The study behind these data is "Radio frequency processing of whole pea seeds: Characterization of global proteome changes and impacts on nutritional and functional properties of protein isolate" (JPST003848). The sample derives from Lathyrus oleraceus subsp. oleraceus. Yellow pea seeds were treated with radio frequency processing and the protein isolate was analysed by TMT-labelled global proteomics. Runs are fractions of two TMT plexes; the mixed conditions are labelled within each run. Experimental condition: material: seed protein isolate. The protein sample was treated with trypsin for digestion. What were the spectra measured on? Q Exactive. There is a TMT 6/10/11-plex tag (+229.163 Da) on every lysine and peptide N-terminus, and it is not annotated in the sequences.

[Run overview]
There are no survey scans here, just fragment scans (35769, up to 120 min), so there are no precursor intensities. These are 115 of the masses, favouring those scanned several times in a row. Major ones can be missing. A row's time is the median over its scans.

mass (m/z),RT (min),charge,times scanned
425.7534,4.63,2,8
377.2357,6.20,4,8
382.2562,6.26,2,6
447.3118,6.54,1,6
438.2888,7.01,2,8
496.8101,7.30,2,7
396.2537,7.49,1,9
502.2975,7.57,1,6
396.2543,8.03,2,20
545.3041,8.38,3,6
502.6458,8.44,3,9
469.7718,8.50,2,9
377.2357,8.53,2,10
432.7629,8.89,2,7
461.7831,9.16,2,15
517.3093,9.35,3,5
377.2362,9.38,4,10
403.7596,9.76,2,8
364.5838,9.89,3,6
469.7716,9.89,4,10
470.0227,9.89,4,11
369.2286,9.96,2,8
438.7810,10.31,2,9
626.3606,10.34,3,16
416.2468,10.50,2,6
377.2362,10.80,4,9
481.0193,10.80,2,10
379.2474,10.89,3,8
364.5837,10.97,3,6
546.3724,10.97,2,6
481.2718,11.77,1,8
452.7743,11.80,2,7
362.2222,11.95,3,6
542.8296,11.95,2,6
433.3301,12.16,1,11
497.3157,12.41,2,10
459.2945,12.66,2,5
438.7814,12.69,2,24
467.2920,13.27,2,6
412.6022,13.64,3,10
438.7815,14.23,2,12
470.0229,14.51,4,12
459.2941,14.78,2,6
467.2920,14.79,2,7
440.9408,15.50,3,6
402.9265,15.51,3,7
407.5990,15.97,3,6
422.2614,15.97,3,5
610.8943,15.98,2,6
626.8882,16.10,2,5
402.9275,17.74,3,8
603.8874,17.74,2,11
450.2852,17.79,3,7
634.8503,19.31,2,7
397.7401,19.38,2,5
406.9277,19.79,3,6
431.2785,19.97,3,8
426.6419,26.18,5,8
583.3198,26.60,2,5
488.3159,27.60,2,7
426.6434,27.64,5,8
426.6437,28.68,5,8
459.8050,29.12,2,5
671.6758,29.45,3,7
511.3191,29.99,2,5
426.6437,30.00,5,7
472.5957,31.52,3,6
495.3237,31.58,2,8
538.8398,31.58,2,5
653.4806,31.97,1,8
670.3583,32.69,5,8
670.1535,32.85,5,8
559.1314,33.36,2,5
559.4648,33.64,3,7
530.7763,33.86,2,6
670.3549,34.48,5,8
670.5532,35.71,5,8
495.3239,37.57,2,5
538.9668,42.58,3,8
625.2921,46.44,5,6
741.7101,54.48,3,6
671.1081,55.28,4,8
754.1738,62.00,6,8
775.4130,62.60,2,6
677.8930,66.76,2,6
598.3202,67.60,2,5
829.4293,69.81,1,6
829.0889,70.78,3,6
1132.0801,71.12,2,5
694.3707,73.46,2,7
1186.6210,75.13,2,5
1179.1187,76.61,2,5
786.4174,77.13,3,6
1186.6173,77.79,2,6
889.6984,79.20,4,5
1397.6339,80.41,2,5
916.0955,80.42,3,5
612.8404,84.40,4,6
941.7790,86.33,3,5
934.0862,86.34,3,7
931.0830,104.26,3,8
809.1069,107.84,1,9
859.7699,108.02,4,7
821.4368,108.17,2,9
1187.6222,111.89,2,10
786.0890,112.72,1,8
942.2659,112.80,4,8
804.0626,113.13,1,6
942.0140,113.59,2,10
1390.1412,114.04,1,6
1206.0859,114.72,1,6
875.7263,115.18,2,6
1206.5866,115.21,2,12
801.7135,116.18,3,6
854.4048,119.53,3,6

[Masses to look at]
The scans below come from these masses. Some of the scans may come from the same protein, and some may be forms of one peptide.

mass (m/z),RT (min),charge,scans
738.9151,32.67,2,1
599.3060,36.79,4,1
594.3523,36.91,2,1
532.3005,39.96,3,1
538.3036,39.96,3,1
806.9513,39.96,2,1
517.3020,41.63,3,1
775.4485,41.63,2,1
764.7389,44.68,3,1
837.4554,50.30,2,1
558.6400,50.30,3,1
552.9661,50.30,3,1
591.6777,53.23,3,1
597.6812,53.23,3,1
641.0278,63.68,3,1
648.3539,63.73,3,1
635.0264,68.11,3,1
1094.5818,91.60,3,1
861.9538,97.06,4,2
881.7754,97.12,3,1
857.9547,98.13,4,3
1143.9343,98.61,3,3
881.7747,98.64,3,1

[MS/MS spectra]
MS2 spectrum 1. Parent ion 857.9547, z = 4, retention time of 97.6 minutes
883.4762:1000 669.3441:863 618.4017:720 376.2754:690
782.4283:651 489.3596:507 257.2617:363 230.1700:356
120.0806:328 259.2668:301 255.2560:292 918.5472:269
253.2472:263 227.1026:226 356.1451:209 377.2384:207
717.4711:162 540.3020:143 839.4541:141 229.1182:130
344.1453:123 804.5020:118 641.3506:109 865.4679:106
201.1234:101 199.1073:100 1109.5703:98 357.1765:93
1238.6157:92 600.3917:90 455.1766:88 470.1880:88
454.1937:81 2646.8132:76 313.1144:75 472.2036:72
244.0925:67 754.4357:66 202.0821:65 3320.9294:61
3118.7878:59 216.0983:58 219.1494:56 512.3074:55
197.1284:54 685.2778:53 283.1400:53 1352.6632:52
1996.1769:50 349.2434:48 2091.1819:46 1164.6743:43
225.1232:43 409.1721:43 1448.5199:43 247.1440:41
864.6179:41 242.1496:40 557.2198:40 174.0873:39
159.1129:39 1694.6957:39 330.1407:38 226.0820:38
Marked peaks: 120.08 (F immonium); 174.09 (internal NS-CO); 199.11 (internal TP); 201.12 (internal DL-CO); 202.08 (internal NS); 216.10 (internal SQ); 219.15 (internal FV-CO); 226.08 (internal EN-H2O); 227.10 (internal PE); 229.12 (internal DL); 230.17 (whole tag); 242.15 (internal QL); 244.09 (internal EN); 247.14 (internal FV); 330.14 (internal NSQ); 344.15 (internal DLD); 349.24 (a1); 356.15 (internal PEE); 357.18 (internal LQD); 376.28 (y1); 377.24 (b1); 470.19 (internal PEEN); 472.20 (internal QDLD); 489.36 (y2); 512.31 (a2); 540.30 (b2); 557.22 (internal PEENS); 600.39 (y3-H2O); 618.40 (y3); 641.35 (a3); 669.34 (b3); 685.28 (internal PEENSQ); 717.47 (y4); 754.44 (a4); 782.43 (b4); 804.50 (y5); 865.47 (b5-H2O); 883.48 (b5); 918.55 (y6); 1109.57 (b7); 1164.67 (y8); 1238.62 (b8); 1352.66 (b9)
Matches:
1) FYEITPEENSQLQDLDIFVNSVEIK (confidence 0.99)
Protein: Cupin type-1 domain-containing protein (KIW84_056028, A0A9D4X1R0)

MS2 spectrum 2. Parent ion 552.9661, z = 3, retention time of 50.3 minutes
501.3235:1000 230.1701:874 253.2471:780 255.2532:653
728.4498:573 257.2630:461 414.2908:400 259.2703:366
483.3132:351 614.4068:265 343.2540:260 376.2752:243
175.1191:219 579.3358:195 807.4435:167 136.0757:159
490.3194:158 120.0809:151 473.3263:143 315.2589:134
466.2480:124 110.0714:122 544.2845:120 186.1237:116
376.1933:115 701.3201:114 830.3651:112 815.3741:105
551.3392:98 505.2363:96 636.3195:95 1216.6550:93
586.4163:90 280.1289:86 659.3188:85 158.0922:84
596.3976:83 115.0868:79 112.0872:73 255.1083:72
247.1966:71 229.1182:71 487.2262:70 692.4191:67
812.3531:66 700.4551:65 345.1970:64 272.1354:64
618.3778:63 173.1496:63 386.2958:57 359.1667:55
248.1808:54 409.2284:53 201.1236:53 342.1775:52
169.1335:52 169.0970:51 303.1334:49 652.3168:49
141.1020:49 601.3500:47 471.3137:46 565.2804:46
Marked peaks: 112.09 (R-NH3 immonium); 158.09 (y1-NH3); 175.12 (y1); 230.17 (whole tag); 272.14 (y2-NH3); 315.26 (a1); 343.25 (b1); 359.17 (y3-NH3); 376.19 (y3); 386.30 (a2); 414.29 (b2); 473.33 (a3); 483.31 (b3-H2O); 487.23 (y4-H2O); 501.32 (b3); 505.24 (y4); 586.42 (a4); 596.40 (b4-H2O); 614.41 (b4); 700.46 (a5); 701.32 (y6); 728.45 (b5); 812.35 (y7-H2O); 830.37 (y7)
Matches:
1) LASINVEN(-nh3)VESNR (confidence 0.70)
2) something else (confidence 0.30)
Protein: a variant or close relative of Fructose-bisphosphate aldolase, cytoplasmic isozyme 2 (P46257), if the peptide is right

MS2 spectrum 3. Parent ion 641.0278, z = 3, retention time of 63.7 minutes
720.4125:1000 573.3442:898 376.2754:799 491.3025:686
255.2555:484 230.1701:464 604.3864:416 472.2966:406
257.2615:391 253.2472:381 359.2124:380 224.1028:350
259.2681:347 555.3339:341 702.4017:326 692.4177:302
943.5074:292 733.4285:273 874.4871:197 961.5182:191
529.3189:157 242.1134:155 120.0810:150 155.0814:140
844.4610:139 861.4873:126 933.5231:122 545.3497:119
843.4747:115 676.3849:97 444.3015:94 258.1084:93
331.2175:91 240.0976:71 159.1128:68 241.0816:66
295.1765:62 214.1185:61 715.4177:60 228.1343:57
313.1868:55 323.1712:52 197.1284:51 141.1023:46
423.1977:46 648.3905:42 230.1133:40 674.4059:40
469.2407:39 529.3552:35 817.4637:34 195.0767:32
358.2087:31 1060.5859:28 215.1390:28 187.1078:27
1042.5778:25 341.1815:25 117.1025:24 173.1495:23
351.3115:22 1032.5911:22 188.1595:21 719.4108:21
Marked peaks: 120.08 (F immonium); 155.08 (internal PG); 159.11 (internal SV-CO); 187.11 (internal SV); 197.13 (internal LT-H2O); 215.14 (internal LT); 224.10 (internal PGS-H2O); 228.13 (internal VQ); 230.11 (internal QE-CO); 230.17 (whole tag); 240.10 (internal QE-H2O); 242.11 (internal PGS); 258.11 (internal QE); 331.22 (a1); 341.18 (internal PGSV); 358.21 (y4-H2O^2); 359.21 (b1); 376.28 (y1); 444.30 (a2); 469.24 (internal PGSVQ); 472.30 (b2); 491.30 (y2); 545.35 (a3); 555.33 (b3-H2O); 573.34 (b3); 604.39 (y3); 692.42 (a4); 702.40 (b4-H2O); 715.42 (y4-H2O); 720.41 (b4); 733.43 (y4); 817.46 (b5); 843.47 (y5-H2O); 844.46 (y5-NH3); 861.49 (y5); 874.49 (b6); 933.52 (a7); 943.51 (b7-H2O); 961.52 (b7); 1032.59 (a8); 1042.58 (b8-H2O); 1060.59 (b8)
Matches:
1) ELTFPGSVQEIDK (confidence 0.99)
Protein: Cupin type-1 domain-containing protein (KIW84_056028, A0A9D4X1R0)

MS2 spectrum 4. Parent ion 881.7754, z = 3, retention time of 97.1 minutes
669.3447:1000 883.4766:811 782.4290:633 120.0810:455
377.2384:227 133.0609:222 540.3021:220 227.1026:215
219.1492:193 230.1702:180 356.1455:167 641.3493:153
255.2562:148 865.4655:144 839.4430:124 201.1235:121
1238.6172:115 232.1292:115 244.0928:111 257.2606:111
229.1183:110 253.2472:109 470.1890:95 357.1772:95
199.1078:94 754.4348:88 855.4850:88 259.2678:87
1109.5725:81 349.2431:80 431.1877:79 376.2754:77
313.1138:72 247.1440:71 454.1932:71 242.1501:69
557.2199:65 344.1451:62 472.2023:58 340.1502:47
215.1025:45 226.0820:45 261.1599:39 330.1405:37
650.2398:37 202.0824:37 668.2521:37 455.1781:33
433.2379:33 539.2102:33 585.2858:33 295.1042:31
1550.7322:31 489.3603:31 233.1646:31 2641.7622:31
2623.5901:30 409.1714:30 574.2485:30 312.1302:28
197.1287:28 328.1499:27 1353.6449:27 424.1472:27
Relative to scan 1, the neutral mass is about 785.49 Da lighter. Shared peaks include scan 1's b1, b2, b3, b4, b5, b7 and b8. Shifted by that mass: that scan's y6 to 133.06 (y1 here).
Marked peaks: 120.08 (F immonium); 133.06 (y1); 199.11 (internal TP); 201.12 (internal DL-CO); 202.08 (internal NS); 215.10 (y2-NH3); 219.15 (internal FV-CO); 226.08 (internal EN-H2O); 227.10 (internal PE); 229.12 (internal DL); 230.17 (whole tag); 232.13 (y2); 233.16 (internal IF-CO); 242.15 (internal QL); 244.09 (internal EN); 247.14 (internal FV); 261.16 (internal IF); 312.13 (internal NSQ-H2O); 328.15 (internal TPE); 330.14 (internal NSQ); 344.15 (internal DLD); 349.24 (a1); 356.15 (internal PEE); 357.18 (internal LQD); 377.24 (b1); 470.19 (internal PEEN); 472.20 (internal QDLD); 540.30 (b2); 557.22 (internal PEENS); 641.35 (a3); 669.34 (b3); 754.43 (a4); 782.43 (b4); 855.49 (a5); 865.47 (b5-H2O); 883.48 (b5); 1109.57 (b7); 1238.62 (b8); 1550.73 (b11-NH3)
Matches:
1) FYEITPEENSQLQDLDIFVN (confidence 0.90)
Protein: Cupin type-1 domain-containing protein (KIW84_056028, A0A9D4X1R0)

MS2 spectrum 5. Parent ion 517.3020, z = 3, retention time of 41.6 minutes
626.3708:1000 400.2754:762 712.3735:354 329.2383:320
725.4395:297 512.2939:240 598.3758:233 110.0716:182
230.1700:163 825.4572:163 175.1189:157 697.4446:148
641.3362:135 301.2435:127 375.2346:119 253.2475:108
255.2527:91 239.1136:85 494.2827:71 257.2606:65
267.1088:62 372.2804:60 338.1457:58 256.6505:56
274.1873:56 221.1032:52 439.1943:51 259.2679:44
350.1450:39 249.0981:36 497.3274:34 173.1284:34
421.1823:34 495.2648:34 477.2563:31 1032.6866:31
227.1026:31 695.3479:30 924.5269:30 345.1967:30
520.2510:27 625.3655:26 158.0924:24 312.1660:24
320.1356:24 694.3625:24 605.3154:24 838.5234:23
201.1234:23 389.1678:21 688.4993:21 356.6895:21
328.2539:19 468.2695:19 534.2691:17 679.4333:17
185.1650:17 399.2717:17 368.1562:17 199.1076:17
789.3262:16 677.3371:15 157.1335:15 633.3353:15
Marked peaks: 110.07 (H immonium); 158.09 (y1-NH3); 173.13 (internal TV-CO); 175.12 (y1); 199.11 (internal PE-CO); 201.12 (internal TV); 221.10 (internal HT-H2O); 227.10 (internal PE); 230.17 (whole tag); 239.11 (internal HT); 249.10 (internal EH-H2O); 256.65 (y4^2); 267.11 (internal EH); 274.19 (y2); 301.24 (a1); 312.17 (y5-H2O^2); 320.14 (internal AEH-H2O); 329.24 (b1); 338.15 (internal AEH); 350.15 (internal EHT-H2O); 356.69 (y6^2); 368.16 (internal EHT); 372.28 (a2); 375.23 (y3); 400.28 (b2); 439.19 (internal AEHT); 494.28 (y4-H2O); 495.26 (y4-NH3); 497.33 (b3); 512.29 (y4); 598.38 (a4); 626.37 (b4); 641.34 (y5); 694.36 (y6-H2O); 695.35 (y6-NH3); 697.44 (a5); 712.37 (y6); 725.44 (b5); 825.46 (y7); 838.52 (b6); 924.53 (y8)
Matches:
1) VAPEVIAEHTVR (confidence 0.99)
Protein: Fructose-bisphosphate aldolase, cytoplasmic isozyme 2 (P46257)

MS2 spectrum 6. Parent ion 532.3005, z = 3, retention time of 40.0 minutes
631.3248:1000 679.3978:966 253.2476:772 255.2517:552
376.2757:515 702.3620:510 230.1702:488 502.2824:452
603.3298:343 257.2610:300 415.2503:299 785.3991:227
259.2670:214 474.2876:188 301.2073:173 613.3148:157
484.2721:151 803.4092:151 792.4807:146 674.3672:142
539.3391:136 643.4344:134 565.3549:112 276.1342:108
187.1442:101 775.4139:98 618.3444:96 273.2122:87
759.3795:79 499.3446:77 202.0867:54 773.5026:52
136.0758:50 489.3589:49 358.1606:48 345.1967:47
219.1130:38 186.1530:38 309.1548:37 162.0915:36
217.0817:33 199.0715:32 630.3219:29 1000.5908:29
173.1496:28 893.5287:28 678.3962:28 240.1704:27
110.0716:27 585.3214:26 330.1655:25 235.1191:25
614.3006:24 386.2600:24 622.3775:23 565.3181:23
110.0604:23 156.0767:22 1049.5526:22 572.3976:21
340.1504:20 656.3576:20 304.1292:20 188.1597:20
Marked peaks: 136.08 (Y immonium); 199.07 (internal SE-H2O); 217.08 (internal SE); 230.17 (whole tag); 273.21 (a1); 301.21 (b1); 304.13 (internal GT(-h2o)Y); 376.28 (y1); 415.25 (b2); 474.29 (a3); 484.27 (b3-H2O); 502.28 (b3); 539.34 (y2); 603.33 (a4); 613.31 (b4-H2O); 614.30 (b4-NH3); 622.38 (y3); 631.32 (b4); 674.37 (a5); 679.40 (y4); 702.36 (b5); 775.41 (a6); 785.40 (b6-H2O); 792.48 (y5); 803.41 (b6); 893.53 (y6)
Matches:
1) ANSEATLGT(-h2o)YK (confidence 0.90)
Protein: Fructose-bisphosphate aldolase, cytoplasmic isozyme 2 (P46257)

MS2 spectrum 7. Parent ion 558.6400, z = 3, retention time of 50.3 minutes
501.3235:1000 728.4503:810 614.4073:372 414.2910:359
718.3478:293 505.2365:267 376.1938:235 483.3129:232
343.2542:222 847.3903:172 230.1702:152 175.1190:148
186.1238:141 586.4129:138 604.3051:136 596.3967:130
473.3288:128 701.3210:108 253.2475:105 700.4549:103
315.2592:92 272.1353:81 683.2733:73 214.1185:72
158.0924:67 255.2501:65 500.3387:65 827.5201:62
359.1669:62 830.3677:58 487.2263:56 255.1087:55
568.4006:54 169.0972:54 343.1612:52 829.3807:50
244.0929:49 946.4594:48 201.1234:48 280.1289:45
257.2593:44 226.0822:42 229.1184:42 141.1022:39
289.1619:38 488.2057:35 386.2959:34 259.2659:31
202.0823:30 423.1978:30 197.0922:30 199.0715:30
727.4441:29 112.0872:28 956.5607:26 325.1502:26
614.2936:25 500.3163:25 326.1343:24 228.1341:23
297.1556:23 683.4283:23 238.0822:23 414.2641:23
Marked peaks: 112.09 (R-NH3 immonium); 158.09 (y1-NH3); 175.12 (y1); 186.12 (internal NV-CO); 201.12 (internal SI); 202.08 (internal SN); 214.12 (internal NV); 226.08 (internal EN-H2O); 228.13 (internal IN); 229.12 (internal VE); 230.17 (whole tag); 244.09 (internal EN); 272.14 (y2-NH3); 289.16 (y2); 315.26 (a1); 325.15 (internal NVE-H2O); 343.16 (internal NVE); 343.25 (b1); 359.17 (y3-NH3); 376.19 (y3); 386.30 (a2); 414.29 (b2); 473.33 (a3); 483.31 (b3-H2O); 487.23 (y4-H2O); 488.21 (y4-NH3); 501.32 (b3); 505.24 (y4); 586.41 (a4); 596.40 (b4-H2O); 604.31 (y5); 614.41 (b4); 700.45 (a5); 701.32 (y6-NH3); 718.35 (y6); 728.45 (b5); 827.52 (b6); 829.38 (y7-H2O); 830.37 (y7-NH3); 847.39 (y7); 946.46 (y8); 956.56 (b7)
Matches:
1) LASINVENVESNR (confidence 0.99)
Protein: a variant or close relative of Fructose-bisphosphate aldolase, cytoplasmic isozyme 2 (P46257)

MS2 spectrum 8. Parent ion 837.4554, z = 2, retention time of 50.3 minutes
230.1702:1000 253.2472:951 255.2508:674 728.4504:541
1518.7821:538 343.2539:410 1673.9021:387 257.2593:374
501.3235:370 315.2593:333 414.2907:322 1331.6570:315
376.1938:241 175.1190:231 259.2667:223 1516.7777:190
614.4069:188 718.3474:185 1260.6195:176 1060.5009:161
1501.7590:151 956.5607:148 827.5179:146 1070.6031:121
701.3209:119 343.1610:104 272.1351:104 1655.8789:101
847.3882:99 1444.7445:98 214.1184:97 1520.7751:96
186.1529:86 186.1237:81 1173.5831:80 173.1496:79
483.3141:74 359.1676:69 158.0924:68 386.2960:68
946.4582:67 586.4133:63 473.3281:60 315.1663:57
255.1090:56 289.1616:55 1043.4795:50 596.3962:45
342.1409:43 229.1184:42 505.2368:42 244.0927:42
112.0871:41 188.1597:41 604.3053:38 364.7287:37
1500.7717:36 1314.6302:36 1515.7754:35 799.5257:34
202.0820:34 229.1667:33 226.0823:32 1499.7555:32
Same neutral mass as scan 7, in a different charge state and at about the same time. Shared peaks include scan 7's y1, y2, y3, y4, y5, y6, y7 and y8.
Marked peaks: 112.09 (R-NH3 immonium); 158.09 (y1-NH3); 175.12 (y1); 186.12 (internal NV-CO); 202.08 (internal SN); 214.12 (internal NV); 226.08 (internal EN-H2O); 229.12 (internal VE); 230.17 (whole tag); 244.09 (internal EN); 272.14 (y2-NH3); 289.16 (y2); 315.17 (internal SIN); 315.26 (a1); 343.16 (internal NVE); 343.25 (b1); 359.17 (y3-NH3); 376.19 (y3); 386.30 (a2); 414.29 (b2); 473.33 (a3); 483.31 (b3-H2O); 501.32 (b3); 505.24 (y4); 586.41 (a4); 596.40 (b4-H2O); 604.31 (y5); 614.41 (b4); 701.32 (y6-NH3); 718.35 (y6); 728.45 (b5); 799.53 (a6); 827.52 (b6); 847.39 (y7); 946.46 (y8); 956.56 (b7); 1043.48 (y9-NH3); 1060.50 (y9); 1070.60 (b8); 1173.58 (y10); 1260.62 (y11); 1314.63 (y12-NH3); 1331.66 (y12); 1673.90 (precursor)
Matches:
1) LASINVENVESNR (confidence 0.99)
Protein: a variant or close relative of Fructose-bisphosphate aldolase, cytoplasmic isozyme 2 (P46257)

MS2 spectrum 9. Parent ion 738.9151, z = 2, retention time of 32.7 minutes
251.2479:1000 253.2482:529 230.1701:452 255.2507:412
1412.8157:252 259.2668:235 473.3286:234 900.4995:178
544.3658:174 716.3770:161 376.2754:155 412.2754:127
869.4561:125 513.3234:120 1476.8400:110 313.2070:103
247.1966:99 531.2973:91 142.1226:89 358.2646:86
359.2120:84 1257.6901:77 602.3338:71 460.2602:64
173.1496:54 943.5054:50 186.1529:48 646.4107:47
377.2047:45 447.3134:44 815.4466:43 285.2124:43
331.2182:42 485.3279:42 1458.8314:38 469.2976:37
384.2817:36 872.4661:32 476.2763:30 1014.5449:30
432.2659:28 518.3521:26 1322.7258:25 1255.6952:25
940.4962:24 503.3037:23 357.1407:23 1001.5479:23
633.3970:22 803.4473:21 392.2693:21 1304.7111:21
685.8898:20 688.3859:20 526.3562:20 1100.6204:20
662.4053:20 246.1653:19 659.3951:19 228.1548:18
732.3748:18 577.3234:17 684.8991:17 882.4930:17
Marked peaks: 230.17 (whole tag); 358.26 (y1-H2O); 376.28 (y1); 377.20 (b1); 412.28 (b2-CH4SO); 473.33 (y2); 476.28 (b2); 513.32 (b3-CH4SO); 526.36 (y3-H2O); 544.37 (y3); 577.32 (b3); 659.40 (y4); 803.45 (y6); 869.46 (b7-CH4SO); 882.49 (y7-H2O); 900.50 (y7); 940.50 (b8-CH4SO); 1001.55 (y8); 1100.62 (y9)
Matches:
1) M(ox)VTPGSDAPK (confidence 0.99)
Protein: Fructose-bisphosphate aldolase, cytoplasmic isozyme 2 (P46257)

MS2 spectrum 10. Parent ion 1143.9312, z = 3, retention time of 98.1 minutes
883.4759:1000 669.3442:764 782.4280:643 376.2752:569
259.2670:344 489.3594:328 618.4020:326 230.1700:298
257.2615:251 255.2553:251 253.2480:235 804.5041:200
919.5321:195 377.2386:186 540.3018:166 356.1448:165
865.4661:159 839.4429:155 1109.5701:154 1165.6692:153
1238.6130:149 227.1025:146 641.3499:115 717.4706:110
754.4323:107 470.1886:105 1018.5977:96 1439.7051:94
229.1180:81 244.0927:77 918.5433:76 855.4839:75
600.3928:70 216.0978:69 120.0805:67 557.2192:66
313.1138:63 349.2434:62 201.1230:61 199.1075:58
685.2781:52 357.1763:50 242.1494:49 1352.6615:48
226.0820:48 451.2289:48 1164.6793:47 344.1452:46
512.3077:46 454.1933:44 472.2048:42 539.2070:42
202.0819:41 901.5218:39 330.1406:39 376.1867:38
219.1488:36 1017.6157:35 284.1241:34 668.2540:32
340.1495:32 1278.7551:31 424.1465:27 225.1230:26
Relative to scan 1, this peptide measures about 0.98 Da heavier. Shared peaks include scan 1's b7, b8, b9, y1, y2, y3, y4 and y5. Moved by the same mass: that scan's y6 to 919.53, y8 to 1165.67.
Marked peaks: 120.08 (F immonium); 199.11 (internal TP); 201.12 (internal DL-CO); 202.08 (internal NS); 216.10 (internal SQ); 226.08 (internal EN-H2O); 227.10 (internal PE); 229.12 (internal DL); 230.17 (whole tag); 242.15 (internal QL); 244.09 (internal EN); 330.14 (internal NSQ); 344.15 (internal DLD); 349.24 (a1); 356.14 (internal PEE); 357.18 (internal LQD); 376.19 (internal DIF); 376.28 (y1); 377.24 (b1); 470.19 (internal PEEN); 472.20 (internal QDLD); 489.36 (y2); 512.31 (a2); 540.30 (b2); 557.22 (internal PEENS); 600.39 (y3-H2O); 618.40 (y3); 641.35 (a3); 669.34 (b3); 685.28 (internal PEENSQ); 717.47 (y4); 754.43 (a4); 782.43 (b4); 804.50 (y5); 855.48 (a5); 865.47 (b5-H2O); 883.48 (b5); 901.52 (y6-H2O); 919.53 (y6); 1018.60 (y7); 1109.57 (b7); 1165.67 (y8); 1238.61 (b8); 1278.76 (y9); 1352.66 (b9)
Matches:
1) FYEITPEENSQLQDLDIFVN(deam)SVEIK (confidence 0.95)
Protein: Cupin type-1 domain-containing protein (KIW84_056028, A0A9D4X1R0)

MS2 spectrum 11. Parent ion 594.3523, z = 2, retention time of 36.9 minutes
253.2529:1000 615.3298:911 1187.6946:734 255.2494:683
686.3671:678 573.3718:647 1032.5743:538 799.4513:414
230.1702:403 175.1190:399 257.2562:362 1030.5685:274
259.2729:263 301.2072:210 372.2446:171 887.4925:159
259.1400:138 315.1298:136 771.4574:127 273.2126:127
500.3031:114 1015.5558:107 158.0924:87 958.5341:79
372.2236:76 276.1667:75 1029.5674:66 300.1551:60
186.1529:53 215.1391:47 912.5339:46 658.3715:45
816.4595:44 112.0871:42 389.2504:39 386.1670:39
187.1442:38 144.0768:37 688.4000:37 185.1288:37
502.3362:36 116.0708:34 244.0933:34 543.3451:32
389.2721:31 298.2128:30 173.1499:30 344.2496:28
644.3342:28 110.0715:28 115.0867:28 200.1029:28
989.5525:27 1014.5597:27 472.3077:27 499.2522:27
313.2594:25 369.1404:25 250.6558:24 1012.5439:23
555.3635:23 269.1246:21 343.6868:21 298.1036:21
Marked peaks: 112.09 (R-NH3 immonium); 158.09 (y1-NH3); 175.12 (y1); 185.13 (internal AL); 187.14 (internal LT-CO); 200.10 (internal AQ); 215.14 (internal LT); 230.17 (whole tag); 244.09 (internal QD); 259.14 (y2-NH3); 273.21 (a1); 276.17 (y2); 298.21 (internal ALL); 300.16 (internal DAL); 301.21 (b1); 315.13 (internal AQD); 344.25 (a2); 372.22 (y3-NH3); 372.24 (b2); 386.17 (internal AQDA); 389.25 (y3); 472.31 (a3); 500.30 (b3); 502.34 (y4); 555.36 (y5-H2O); 573.37 (y5); 615.33 (b4); 658.37 (a5); 686.37 (b5); 688.40 (y6); 771.46 (a6); 799.45 (b6); 816.46 (y7); 887.49 (y8); 912.53 (b7); 1187.69 (precursor)
Matches:
1) AAQDALLTR (confidence 0.99)
Protein: Fructose-bisphosphate aldolase, cytoplasmic isozyme 2 (P46257)

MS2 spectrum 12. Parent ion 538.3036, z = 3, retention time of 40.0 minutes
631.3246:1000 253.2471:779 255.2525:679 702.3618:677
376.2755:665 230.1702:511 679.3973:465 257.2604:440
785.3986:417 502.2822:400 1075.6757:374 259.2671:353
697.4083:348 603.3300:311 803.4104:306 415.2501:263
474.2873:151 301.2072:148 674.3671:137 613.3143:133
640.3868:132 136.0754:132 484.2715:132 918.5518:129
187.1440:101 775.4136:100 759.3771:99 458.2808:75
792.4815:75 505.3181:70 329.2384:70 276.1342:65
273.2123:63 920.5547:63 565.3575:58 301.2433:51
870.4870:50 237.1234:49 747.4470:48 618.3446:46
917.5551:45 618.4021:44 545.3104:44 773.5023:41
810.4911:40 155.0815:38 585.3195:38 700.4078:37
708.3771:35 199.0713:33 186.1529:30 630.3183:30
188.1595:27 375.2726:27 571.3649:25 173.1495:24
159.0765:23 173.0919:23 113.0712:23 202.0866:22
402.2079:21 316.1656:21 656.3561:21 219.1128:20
Against scan 6, this peptide measures about 18.01 Da heavier. Shared peaks include that scan's b1, b2, b3, b4, b5, b6 and y1. Moved by the same mass: scan 6's y3 to 640.39, y4 to 697.41, y5 to 810.49.
Marked peaks: 136.08 (Y immonium); 155.08 (internal AT-H2O); 159.08 (internal GT); 173.09 (internal AT); 230.17 (whole tag); 273.21 (a1); 301.21 (b1); 376.28 (y1); 415.25 (b2); 474.29 (a3); 484.27 (b3-H2O); 502.28 (b3); 603.33 (a4); 613.31 (b4-H2O); 631.32 (b4); 640.39 (y3); 674.37 (a5); 679.40 (y4-H2O); 697.41 (y4); 702.36 (b5); 775.41 (a6); 785.40 (b6-H2O); 792.48 (y5-H2O); 803.41 (b6); 810.49 (y5)
Matches:
1) ANSEATLGTYK (confidence 0.99)
Protein: Fructose-bisphosphate aldolase, cytoplasmic isozyme 2 (P46257)

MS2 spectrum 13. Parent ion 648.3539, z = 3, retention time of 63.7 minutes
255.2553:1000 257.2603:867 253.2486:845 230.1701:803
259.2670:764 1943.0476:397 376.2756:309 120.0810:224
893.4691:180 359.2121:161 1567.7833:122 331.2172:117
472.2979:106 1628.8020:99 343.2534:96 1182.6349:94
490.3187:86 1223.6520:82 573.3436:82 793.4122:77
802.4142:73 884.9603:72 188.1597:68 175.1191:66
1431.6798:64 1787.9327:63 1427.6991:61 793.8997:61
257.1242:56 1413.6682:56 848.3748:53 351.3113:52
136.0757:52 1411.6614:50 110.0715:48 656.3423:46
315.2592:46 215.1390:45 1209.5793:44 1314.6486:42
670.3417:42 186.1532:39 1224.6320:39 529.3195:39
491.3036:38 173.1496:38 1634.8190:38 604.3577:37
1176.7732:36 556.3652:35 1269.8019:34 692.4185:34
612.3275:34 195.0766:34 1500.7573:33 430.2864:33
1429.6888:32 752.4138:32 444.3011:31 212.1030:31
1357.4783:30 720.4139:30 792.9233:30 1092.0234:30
Marked peaks: 120.08 (F immonium); 230.17 (whole tag); 331.22 (a1); 359.21 (b1); 376.28 (y1); 444.30 (a2); 472.30 (b2); 491.30 (y2); 573.34 (b3); 612.33 (y9^2); 692.42 (a4); 720.41 (b4); 792.92 (y12^2); 1223.65 (y9); 1567.78 (b12); 1943.05 (precursor)
Matches:
1) ELTFPGSVQEIDK with a sodium ion in place of a proton (+21.982 Da); the site is not settled (confidence 0.30)
2) something else (confidence 0.70)
Protein: Cupin type-1 domain-containing protein (KIW84_056028, A0A9D4X1R0), if the peptide is right

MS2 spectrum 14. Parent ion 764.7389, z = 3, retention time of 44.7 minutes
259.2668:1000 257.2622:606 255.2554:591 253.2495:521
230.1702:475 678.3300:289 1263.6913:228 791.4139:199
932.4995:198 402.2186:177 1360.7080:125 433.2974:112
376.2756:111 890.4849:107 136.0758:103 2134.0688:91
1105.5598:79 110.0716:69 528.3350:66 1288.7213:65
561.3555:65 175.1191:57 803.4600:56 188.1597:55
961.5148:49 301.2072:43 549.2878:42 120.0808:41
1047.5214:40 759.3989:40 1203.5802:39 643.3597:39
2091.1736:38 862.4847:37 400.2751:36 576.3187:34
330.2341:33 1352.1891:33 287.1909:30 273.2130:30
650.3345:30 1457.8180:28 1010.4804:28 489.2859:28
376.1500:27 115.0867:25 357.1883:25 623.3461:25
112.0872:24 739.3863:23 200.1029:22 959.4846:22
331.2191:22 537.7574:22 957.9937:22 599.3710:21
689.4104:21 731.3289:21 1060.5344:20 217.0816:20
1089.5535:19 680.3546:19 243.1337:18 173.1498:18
Marked peaks: 112.09 (R-NH3 immonium); 120.08 (F immonium); 230.17 (whole tag); 287.19 (b1); 376.28 (y1); 402.22 (b2); 433.30 (y2); 549.29 (b3); 561.36 (y3); 623.35 (b9^2); 650.33 (a4); 678.33 (b4); 689.41 (y4); 791.41 (b5); 803.46 (y5); 862.48 (a6); 890.48 (b6); 932.50 (y6); 961.51 (b7); 1047.52 (y7); 1360.71 (b10)
Matches:
1) GDFELVAQRN(deam)ENQQGK (confidence 0.90)
Protein: Cupin type-1 domain-containing protein (KIW84_056028, A0A9D4X1R0)

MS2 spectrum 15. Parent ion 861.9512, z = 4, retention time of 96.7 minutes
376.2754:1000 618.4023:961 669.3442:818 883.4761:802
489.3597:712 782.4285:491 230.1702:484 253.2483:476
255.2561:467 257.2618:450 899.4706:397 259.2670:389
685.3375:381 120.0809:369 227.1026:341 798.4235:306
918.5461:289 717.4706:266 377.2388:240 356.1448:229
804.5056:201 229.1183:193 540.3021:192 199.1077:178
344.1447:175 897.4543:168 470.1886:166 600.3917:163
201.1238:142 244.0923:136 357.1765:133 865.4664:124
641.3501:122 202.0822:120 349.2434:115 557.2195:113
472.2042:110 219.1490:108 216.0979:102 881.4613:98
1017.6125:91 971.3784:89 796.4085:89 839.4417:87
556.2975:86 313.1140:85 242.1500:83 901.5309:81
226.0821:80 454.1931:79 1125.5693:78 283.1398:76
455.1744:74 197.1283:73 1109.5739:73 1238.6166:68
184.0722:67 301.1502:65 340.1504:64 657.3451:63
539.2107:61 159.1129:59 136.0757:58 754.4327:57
Marked peaks: 120.08 (F immonium); 136.08 (Y immonium); 184.07 (internal NS-H2O); 201.12 (internal DL-CO); 202.08 (internal NS); 216.10 (internal SQ); 226.08 (internal EN-H2O); 229.12 (internal DL); 230.17 (whole tag); 242.15 (internal QL); 244.09 (internal EN); 283.14 (internal VNS-H2O); 301.15 (internal VNS); 344.14 (internal TP(ox)E); 349.24 (a1); 357.18 (internal LQD); 376.28 (y1); 377.24 (b1); 472.20 (internal QDLD); 489.36 (y2); 540.30 (b2); 600.39 (y3-H2O); 618.40 (y3); 641.35 (a3); 669.34 (b3); 717.47 (y4); 754.43 (a4); 782.43 (b4); 804.51 (y5); 865.47 (b5-H2O); 883.48 (b5); 918.55 (y6); 1017.61 (y7); 1125.57 (b7)
Matches:
1) FYEITP(ox)EENSQLQDLDIFVNSVEIK (confidence 0.30)
2) something else (confidence 0.70)
Protein: Cupin type-1 domain-containing protein (KIW84_056028, A0A9D4X1R0), if the peptide is right

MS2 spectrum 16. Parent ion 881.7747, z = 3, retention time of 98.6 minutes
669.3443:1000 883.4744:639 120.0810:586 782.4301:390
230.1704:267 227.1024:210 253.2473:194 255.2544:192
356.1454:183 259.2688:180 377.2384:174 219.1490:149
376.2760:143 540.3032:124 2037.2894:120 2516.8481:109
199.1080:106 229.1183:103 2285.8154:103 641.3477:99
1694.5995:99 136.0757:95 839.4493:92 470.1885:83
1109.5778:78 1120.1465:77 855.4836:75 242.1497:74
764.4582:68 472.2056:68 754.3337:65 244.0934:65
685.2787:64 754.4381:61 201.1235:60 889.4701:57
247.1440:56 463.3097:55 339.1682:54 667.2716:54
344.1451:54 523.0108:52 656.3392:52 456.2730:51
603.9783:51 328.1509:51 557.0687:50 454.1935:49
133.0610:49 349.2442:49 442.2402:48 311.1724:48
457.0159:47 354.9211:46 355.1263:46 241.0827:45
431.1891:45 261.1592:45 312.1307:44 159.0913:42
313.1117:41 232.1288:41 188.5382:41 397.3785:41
The same precursor as scan 4, but 2 min later. Recurring here: scan 4's b1, b2, b3, b4, b5, b7, y1 and y2.
Marked peaks: 120.08 (F immonium); 133.06 (y1); 136.08 (Y immonium); 199.11 (internal TP); 201.12 (internal DL-CO); 219.15 (internal FV-CO); 227.10 (internal PE); 229.12 (internal DL); 230.17 (whole tag); 232.13 (y2); 242.15 (internal QL); 244.09 (internal EN); 247.14 (internal FV); 261.16 (internal IF); 328.15 (internal TPE); 344.15 (internal DLD); 349.24 (a1); 356.15 (internal PEE); 377.24 (b1); 470.19 (internal PEEN); 472.21 (internal QDLD); 540.30 (b2); 641.35 (a3); 669.34 (b3); 685.28 (internal PEENSQ); 754.44 (a4); 782.43 (b4); 855.48 (a5); 883.47 (b5); 1109.58 (b7)
Matches:
1) FYEITPEENSQLQDLDIFVN (confidence 0.90)
Protein: Cupin type-1 domain-containing protein (KIW84_056028, A0A9D4X1R0)

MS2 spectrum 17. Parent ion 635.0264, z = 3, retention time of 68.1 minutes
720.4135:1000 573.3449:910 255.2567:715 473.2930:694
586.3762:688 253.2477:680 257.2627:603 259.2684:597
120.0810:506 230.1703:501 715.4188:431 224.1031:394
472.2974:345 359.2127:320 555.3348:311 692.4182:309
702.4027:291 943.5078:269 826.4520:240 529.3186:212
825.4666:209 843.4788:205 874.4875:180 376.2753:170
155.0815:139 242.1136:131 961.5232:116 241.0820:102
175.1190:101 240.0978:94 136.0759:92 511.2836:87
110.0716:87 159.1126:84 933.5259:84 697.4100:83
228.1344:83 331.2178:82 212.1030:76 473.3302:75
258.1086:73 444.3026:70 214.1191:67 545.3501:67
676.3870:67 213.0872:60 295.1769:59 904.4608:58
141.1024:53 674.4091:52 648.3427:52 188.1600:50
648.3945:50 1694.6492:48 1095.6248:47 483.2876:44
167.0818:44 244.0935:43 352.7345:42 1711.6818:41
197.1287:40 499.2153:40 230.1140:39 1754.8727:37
Compared with scan 3, the neutral mass is about 18.00 Da lighter. The peaks in common include scan 3's b1, b2, b3, b4, b6, b7 and y1. Shifted by that mass: scan 3's y2 to 473.29, y3 to 586.38, y4 to 715.42, y5 to 843.48.
Marked peaks: 120.08 (F immonium); 155.08 (internal PG); 224.10 (internal PGS-H2O); 228.13 (internal VQ); 230.11 (internal QE-CO); 230.17 (whole tag); 240.10 (internal QE-H2O); 242.11 (internal PGS); 258.11 (internal QE); 331.22 (a1); 359.21 (b1); 376.28 (y1); 444.30 (a2); 472.30 (b2); 473.29 (y2); 545.35 (a3); 555.33 (b3-H2O); 573.34 (b3); 586.38 (y3); 692.42 (a4); 697.41 (y4-H2O); 702.40 (b4-H2O); 715.42 (y4); 720.41 (b4); 825.47 (y5-H2O); 826.45 (y5-NH3); 843.48 (y5); 874.49 (b6); 933.53 (a7); 943.51 (b7-H2O); 961.52 (b7)
Matches:
1) ELTFPGSVQEID(-h2o)K (confidence 0.90)
Protein: Cupin type-1 domain-containing protein (KIW84_056028, A0A9D4X1R0)

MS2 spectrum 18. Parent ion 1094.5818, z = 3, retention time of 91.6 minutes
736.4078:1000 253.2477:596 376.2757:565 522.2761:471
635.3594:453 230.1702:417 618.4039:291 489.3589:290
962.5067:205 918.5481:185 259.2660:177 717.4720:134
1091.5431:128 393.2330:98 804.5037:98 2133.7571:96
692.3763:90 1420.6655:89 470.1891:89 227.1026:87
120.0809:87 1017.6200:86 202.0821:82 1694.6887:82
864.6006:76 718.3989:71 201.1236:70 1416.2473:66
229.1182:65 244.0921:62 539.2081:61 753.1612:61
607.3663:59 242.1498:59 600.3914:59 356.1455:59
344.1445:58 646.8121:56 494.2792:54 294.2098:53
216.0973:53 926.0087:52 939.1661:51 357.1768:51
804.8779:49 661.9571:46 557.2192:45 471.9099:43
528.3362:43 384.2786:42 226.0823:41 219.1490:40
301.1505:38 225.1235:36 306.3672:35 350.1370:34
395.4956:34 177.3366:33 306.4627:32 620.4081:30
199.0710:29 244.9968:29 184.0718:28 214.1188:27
Compared with scan 1, the neutral mass is about 147.07 Da lighter. Shared peaks include that scan's y1, y2, y3, y4, y5 and y6. Moved by the same mass: that scan's b2 to 393.23 (b1 here), b3 to 522.28 (b2 here), b4 to 635.36 (b3 here), b5 to 736.41 (b4 here), b7 to 962.51 (b6 here).
Marked peaks: 120.08 (F immonium); 184.07 (internal NS-H2O); 201.12 (internal DL-CO); 202.08 (internal NS); 214.12 (internal VN); 216.10 (internal SQ); 226.08 (internal EN-H2O); 227.10 (internal PE); 229.12 (internal DL); 230.17 (whole tag); 242.15 (internal QL); 244.09 (internal EN); 301.15 (internal VNS); 344.14 (internal DLD); 356.15 (internal PEE); 357.18 (internal LQD); 376.28 (y1); 393.23 (b1); 470.19 (internal PEEN); 489.36 (y2); 494.28 (a2); 522.28 (b2); 557.22 (internal PEENS); 600.39 (y3-H2O); 607.37 (a3); 618.40 (y3); 635.36 (b3); 717.47 (y4); 718.40 (b4-H2O); 736.41 (b4); 804.50 (y5); 918.55 (y6); 962.51 (b6); 1017.62 (y7); 1091.54 (b7); 1420.67 (b10)
Matches:
1) YEITPEENSQLQDLDIFVNSVEIK (confidence 0.99)
Protein: Cupin type-1 domain-containing protein (KIW84_056028, A0A9D4X1R0)

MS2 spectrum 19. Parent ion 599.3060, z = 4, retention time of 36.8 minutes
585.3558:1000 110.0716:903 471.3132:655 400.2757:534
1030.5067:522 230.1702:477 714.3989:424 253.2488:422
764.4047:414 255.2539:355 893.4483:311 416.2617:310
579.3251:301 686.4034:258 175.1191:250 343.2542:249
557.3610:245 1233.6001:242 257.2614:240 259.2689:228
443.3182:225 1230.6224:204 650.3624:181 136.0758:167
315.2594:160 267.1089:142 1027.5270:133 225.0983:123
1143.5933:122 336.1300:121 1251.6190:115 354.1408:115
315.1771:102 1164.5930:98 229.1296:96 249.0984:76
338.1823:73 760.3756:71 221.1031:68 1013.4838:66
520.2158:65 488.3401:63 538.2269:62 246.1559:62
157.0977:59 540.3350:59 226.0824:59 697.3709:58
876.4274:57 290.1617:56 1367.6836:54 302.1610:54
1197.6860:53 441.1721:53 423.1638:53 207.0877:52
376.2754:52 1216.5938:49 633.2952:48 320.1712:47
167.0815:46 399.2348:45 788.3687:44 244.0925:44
Marked peaks: 110.07 (H immonium); 136.08 (Y immonium); 175.12 (y1); 207.09 (internal HS-H2O); 225.10 (internal HS); 226.08 (internal NE-H2O); 229.13 (y2-NH3); 230.17 (whole tag); 244.09 (internal NE); 246.16 (y2); 249.10 (internal EH-H2O); 267.11 (internal EH); 315.26 (a1); 320.17 (internal HSI-H2O); 336.13 (internal SEH-H2O); 338.18 (internal HSI); 343.25 (b1); 354.14 (internal SEH); 399.23 (y4-NH3); 400.28 (b2); 416.26 (y4); 441.17 (internal SEHS); 443.32 (a3); 471.31 (b3); 538.23 (internal PSEHS); 557.36 (a4); 579.33 (y5); 585.36 (b4); 650.36 (y6); 686.40 (a5); 697.37 (b5-NH3); 714.40 (b5); 764.40 (y7); 876.43 (y8-NH3); 893.45 (y8); 1013.48 (y9-NH3); 1027.53 (b8); 1030.51 (y9); 1143.59 (y10); 1164.59 (b9); 1230.62 (y11); 1233.60 (b10-H2O); 1251.62 (b10); 1367.68 (y12)
Matches:
1) IGANEPSEHSIHENAYGLAR (confidence 0.99)
Protein: Fructose-bisphosphate aldolase, cytoplasmic isozyme 2 (P46257)

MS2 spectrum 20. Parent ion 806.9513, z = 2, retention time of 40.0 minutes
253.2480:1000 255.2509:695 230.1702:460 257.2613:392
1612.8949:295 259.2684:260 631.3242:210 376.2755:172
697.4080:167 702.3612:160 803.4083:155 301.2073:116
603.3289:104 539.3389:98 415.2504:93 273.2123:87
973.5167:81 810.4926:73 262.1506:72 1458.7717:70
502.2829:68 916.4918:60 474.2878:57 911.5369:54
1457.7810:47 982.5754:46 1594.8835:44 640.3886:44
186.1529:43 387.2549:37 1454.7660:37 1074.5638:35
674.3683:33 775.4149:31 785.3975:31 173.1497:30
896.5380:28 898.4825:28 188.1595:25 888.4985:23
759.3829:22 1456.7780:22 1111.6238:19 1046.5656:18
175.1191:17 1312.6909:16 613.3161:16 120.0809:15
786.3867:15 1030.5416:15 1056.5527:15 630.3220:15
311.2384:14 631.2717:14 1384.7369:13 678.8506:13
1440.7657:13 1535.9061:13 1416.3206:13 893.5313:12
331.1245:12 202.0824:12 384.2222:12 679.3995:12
Same neutral mass as scan 12, at another charge and at about the same time. The peaks in common include that scan's b3, b4, b5, b6, y1, y3, y4 and y5.
Marked peaks: 230.17 (whole tag); 273.21 (a1); 301.21 (b1); 331.12 (internal NSE); 376.28 (y1); 387.25 (a2); 415.25 (b2); 474.29 (a3); 502.28 (b3); 539.34 (y2); 603.33 (a4); 613.32 (b4-H2O); 631.32 (b4); 640.39 (y3); 674.37 (a5); 679.40 (y4-H2O); 697.41 (y4); 702.36 (b5); 775.41 (a6); 785.40 (b6-H2O); 786.39 (b6-NH3); 803.41 (b6); 810.49 (y5); 888.50 (a7); 893.53 (y6-H2O); 898.48 (b7-H2O); 911.54 (y6); 916.49 (b7); 973.52 (b8); 982.58 (y7); 1046.57 (a9); 1056.55 (b9-H2O); 1074.56 (b9); 1111.62 (y8); 1312.69 (y10); 1612.89 (precursor)
Matches:
1) ANSEATLGTYK (confidence 0.99)
Protein: Fructose-bisphosphate aldolase, cytoplasmic isozyme 2 (P46257)

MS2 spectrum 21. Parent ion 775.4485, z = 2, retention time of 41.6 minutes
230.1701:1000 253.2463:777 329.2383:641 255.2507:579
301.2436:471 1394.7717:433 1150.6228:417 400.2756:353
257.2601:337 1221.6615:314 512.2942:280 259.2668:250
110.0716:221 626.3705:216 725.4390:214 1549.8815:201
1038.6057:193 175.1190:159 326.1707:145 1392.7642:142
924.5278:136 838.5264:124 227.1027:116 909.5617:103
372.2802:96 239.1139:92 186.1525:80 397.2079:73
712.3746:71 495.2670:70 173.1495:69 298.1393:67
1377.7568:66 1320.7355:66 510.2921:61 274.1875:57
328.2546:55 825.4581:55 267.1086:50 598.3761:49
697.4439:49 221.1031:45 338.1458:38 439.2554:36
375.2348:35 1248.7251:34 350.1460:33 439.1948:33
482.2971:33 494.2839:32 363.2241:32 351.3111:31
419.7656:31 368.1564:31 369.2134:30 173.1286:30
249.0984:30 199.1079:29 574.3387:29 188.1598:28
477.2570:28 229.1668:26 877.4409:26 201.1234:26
The same neutral mass as scan 5, at another charge and at about the same time. Recurring here: that scan's b6, y1, y2, y3, y4, y6, y7 and y8.
Marked peaks: 110.07 (H immonium); 173.13 (internal TV-CO); 175.12 (y1); 199.11 (internal PE-CO); 201.12 (internal TV); 221.10 (internal HT-H2O); 227.10 (internal PE); 230.17 (whole tag); 239.11 (internal HT); 249.10 (internal EH-H2O); 267.11 (internal EH); 274.19 (y2); 298.14 (internal APE); 301.24 (a1); 326.17 (internal PEV); 329.24 (b1); 338.15 (internal AEH); 350.15 (internal EHT-H2O); 368.16 (internal EHT); 372.28 (a2); 375.23 (y3); 397.21 (internal APEV); 400.28 (b2); 439.19 (internal AEHT); 439.26 (internal PEVI); 494.28 (y4-H2O); 495.27 (y4-NH3); 510.29 (internal PEVIA); 512.29 (y4); 598.38 (a4); 626.37 (b4); 697.44 (a5); 712.37 (y6); 725.44 (b5); 825.46 (y7); 838.53 (b6); 909.56 (b7); 924.53 (y8); 1038.61 (b8); 1150.62 (y10); 1221.66 (y11); 1549.88 (precursor)
Matches:
1) VAPEVIAEHTVR (confidence 0.99)
Protein: Fructose-bisphosphate aldolase, cytoplasmic isozyme 2 (P46257)

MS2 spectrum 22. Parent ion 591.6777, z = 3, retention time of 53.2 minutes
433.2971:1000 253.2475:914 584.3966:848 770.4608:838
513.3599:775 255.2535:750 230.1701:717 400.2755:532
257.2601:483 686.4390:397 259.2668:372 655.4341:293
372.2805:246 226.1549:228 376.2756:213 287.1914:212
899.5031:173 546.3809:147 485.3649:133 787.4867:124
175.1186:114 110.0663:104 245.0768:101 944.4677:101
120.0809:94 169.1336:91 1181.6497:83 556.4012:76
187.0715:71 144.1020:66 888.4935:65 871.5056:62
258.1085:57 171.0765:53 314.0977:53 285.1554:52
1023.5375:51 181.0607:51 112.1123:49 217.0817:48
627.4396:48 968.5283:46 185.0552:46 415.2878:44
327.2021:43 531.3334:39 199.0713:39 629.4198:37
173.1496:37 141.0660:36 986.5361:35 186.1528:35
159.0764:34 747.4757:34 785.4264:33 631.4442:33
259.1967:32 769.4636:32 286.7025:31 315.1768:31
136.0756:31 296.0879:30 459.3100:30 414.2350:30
Marked peaks: 141.07 (internal GT(-h2o)); 159.08 (internal TG); 187.07 (internal AD); 199.07 (internal ES-H2O); 217.08 (internal ES); 230.17 (whole tag); 245.08 (internal DE); 258.11 (internal AAD); 259.20 (a1); 287.19 (b1); 372.28 (a2); 376.28 (y1); 400.28 (b2); 415.29 (y2-H2O); 433.30 (y2); 485.36 (a3); 513.36 (b3); 546.38 (y3); 556.40 (a4); 584.40 (b4); 627.44 (a5); 629.42 (y4); 655.43 (b5); 686.44 (y5); 770.46 (b6); 787.49 (y6); 871.51 (a7); 899.50 (b7); 968.53 (b8-H2O); 986.54 (b8)
Matches:
1) GILAADESTGT(-h2o)IGK (confidence 0.90)
Protein: Fructose-bisphosphate aldolase, cytoplasmic isozyme 2 (P46257)

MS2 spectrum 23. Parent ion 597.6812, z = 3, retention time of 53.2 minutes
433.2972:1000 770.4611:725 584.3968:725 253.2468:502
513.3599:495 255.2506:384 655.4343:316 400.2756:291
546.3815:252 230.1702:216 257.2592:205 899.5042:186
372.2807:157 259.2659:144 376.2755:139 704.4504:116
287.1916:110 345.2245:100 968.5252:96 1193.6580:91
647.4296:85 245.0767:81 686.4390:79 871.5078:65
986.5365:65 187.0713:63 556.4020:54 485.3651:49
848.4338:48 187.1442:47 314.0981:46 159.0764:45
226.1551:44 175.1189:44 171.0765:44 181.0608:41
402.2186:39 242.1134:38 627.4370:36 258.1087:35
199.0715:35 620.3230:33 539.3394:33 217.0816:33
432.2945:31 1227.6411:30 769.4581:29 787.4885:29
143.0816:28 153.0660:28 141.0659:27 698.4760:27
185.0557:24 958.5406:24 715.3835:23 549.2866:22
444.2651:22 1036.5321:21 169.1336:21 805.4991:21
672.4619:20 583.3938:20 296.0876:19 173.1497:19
Against scan 22, the neutral mass is about 18.01 Da heavier. Recurring here: that scan's b4, b5, b6, b7, b8, y1, y2 and y3. Shifted by that mass: scan 22's y4 to 647.43, y5 to 704.45, y6 to 805.50.
Marked peaks: 141.07 (internal TG-H2O); 143.08 (internal AA); 159.08 (internal TG); 187.07 (internal AD); 199.07 (internal ES-H2O); 217.08 (internal ES); 230.17 (whole tag); 245.08 (internal DE); 258.11 (internal AAD); 287.19 (b1); 372.28 (a2); 376.28 (y1); 400.28 (b2); 433.30 (y2); 485.37 (a3); 513.36 (b3); 546.38 (y3); 556.40 (a4); 584.40 (b4); 627.44 (a5); 647.43 (y4); 655.43 (b5); 686.44 (y5-H2O); 704.45 (y5); 770.46 (b6); 787.49 (y6-H2O); 805.50 (y6); 871.51 (a7); 899.50 (b7); 958.54 (a8); 968.53 (b8-H2O); 986.54 (b8); 1227.64 (b11-H2O)
Matches:
1) GILAADESTGTIGK (confidence 0.99)
Protein: Fructose-bisphosphate aldolase, cytoplasmic isozyme 2 (P46257)
Apparently also in the isolation window: GDFAIDIGR (2+, m/z 596.83): 175.12 (y1); 345.22 (y3); 402.22 (b2); 549.29 (b3); 620.32 (b4); 848.43 (b6)

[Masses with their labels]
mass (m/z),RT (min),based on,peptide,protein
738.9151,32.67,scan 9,M(ox)VTPGSDAPK,"Fructose-bisphosphate aldolase, cytoplasmic isozyme 2 (P46257)"
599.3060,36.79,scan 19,IGANEPSEHSIHENAYGLAR,"Fructose-bisphosphate aldolase, cytoplasmic isozyme 2 (P46257)"
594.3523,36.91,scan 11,AAQDALLTR,"Fructose-bisphosphate aldolase, cytoplasmic isozyme 2 (P46257)"
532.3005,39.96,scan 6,ANSEATLGT(-h2o)YK,"Fructose-bisphosphate aldolase, cytoplasmic isozyme 2 (P46257)"
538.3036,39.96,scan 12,ANSEATLGTYK,"Fructose-bisphosphate aldolase, cytoplasmic isozyme 2 (P46257)"
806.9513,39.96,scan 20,ANSEATLGTYK,"Fructose-bisphosphate aldolase, cytoplasmic isozyme 2 (P46257)"
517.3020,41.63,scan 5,VAPEVIAEHTVR,"Fructose-bisphosphate aldolase, cytoplasmic isozyme 2 (P46257)"
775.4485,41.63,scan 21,VAPEVIAEHTVR,"Fructose-bisphosphate aldolase, cytoplasmic isozyme 2 (P46257)"
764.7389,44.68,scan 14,GDFELVAQRN(deam)ENQQGK,Cupin type-1 domain-containing protein (A0A9D4X1R0)
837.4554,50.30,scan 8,LASINVENVESNR,"a variant or close relative of Fructose-bisphosphate aldolase, cytoplasmic isozyme 2 (P46257)"
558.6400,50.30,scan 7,LASINVENVESNR,"a variant or close relative of Fructose-bisphosphate aldolase, cytoplasmic isozyme 2 (P46257)"
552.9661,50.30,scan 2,LASINVEN(-nh3)VESNR (uncertain),"a variant or close relative of Fructose-bisphosphate aldolase, cytoplasmic isozyme 2 (P46257), if the peptide is right"
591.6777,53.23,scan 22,GILAADESTGT(-h2o)IGK,"Fructose-bisphosphate aldolase, cytoplasmic isozyme 2 (P46257)"
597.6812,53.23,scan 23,GILAADESTGTIGK,"Fructose-bisphosphate aldolase, cytoplasmic isozyme 2 (P46257)"
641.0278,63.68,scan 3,ELTFPGSVQEIDK,Cupin type-1 domain-containing protein (A0A9D4X1R0)
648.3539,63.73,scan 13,ELTFPGSVQEIDK with a sodium ion in place of a proton (+21.982 Da) (unlocalised) (only a guess),"Cupin type-1 domain-containing protein (A0A9D4X1R0), if the peptide is right"
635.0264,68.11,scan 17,ELTFPGSVQEID(-h2o)K,Cupin type-1 domain-containing protein (A0A9D4X1R0)
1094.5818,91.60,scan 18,YEITPEENSQLQDLDIFVNSVEIK,Cupin type-1 domain-containing protein (A0A9D4X1R0)
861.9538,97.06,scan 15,FYEITP(ox)EENSQLQDLDIFVNSVEIK (only a guess),"Cupin type-1 domain-containing protein (A0A9D4X1R0), if the peptide is right"
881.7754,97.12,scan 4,FYEITPEENSQLQDLDIFVN,Cupin type-1 domain-containing protein (A0A9D4X1R0)
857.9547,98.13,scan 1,FYEITPEENSQLQDLDIFVNSVEIK,Cupin type-1 domain-containing protein (A0A9D4X1R0)
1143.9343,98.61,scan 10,FYEITPEENSQLQDLDIFVN(deam)SVEIK,Cupin type-1 domain-containing protein (A0A9D4X1R0)
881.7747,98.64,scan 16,FYEITPEENSQLQDLDIFVN,Cupin type-1 domain-containing protein (A0A9D4X1R0)

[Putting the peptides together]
- Scans 1, 3, 4, 10, 14, 16, 17 and 18: 5 peptides of Cupin type-1 domain-containing protein (KIW84_056028, A0A9D4X1R0). These scans cover residues 270-294, 318-333 and 415-427 of its 463 residues. Scans 13 and 15 may belong here too.
- Scans 5, 6, 7, 8, 9, 11, 12, 19, 20, 21, 22 and 23: 7 peptides of Fructose-bisphosphate aldolase, cytoplasmic isozyme 2 (P46257) or of its close relatives. Scan 2 may belong here too.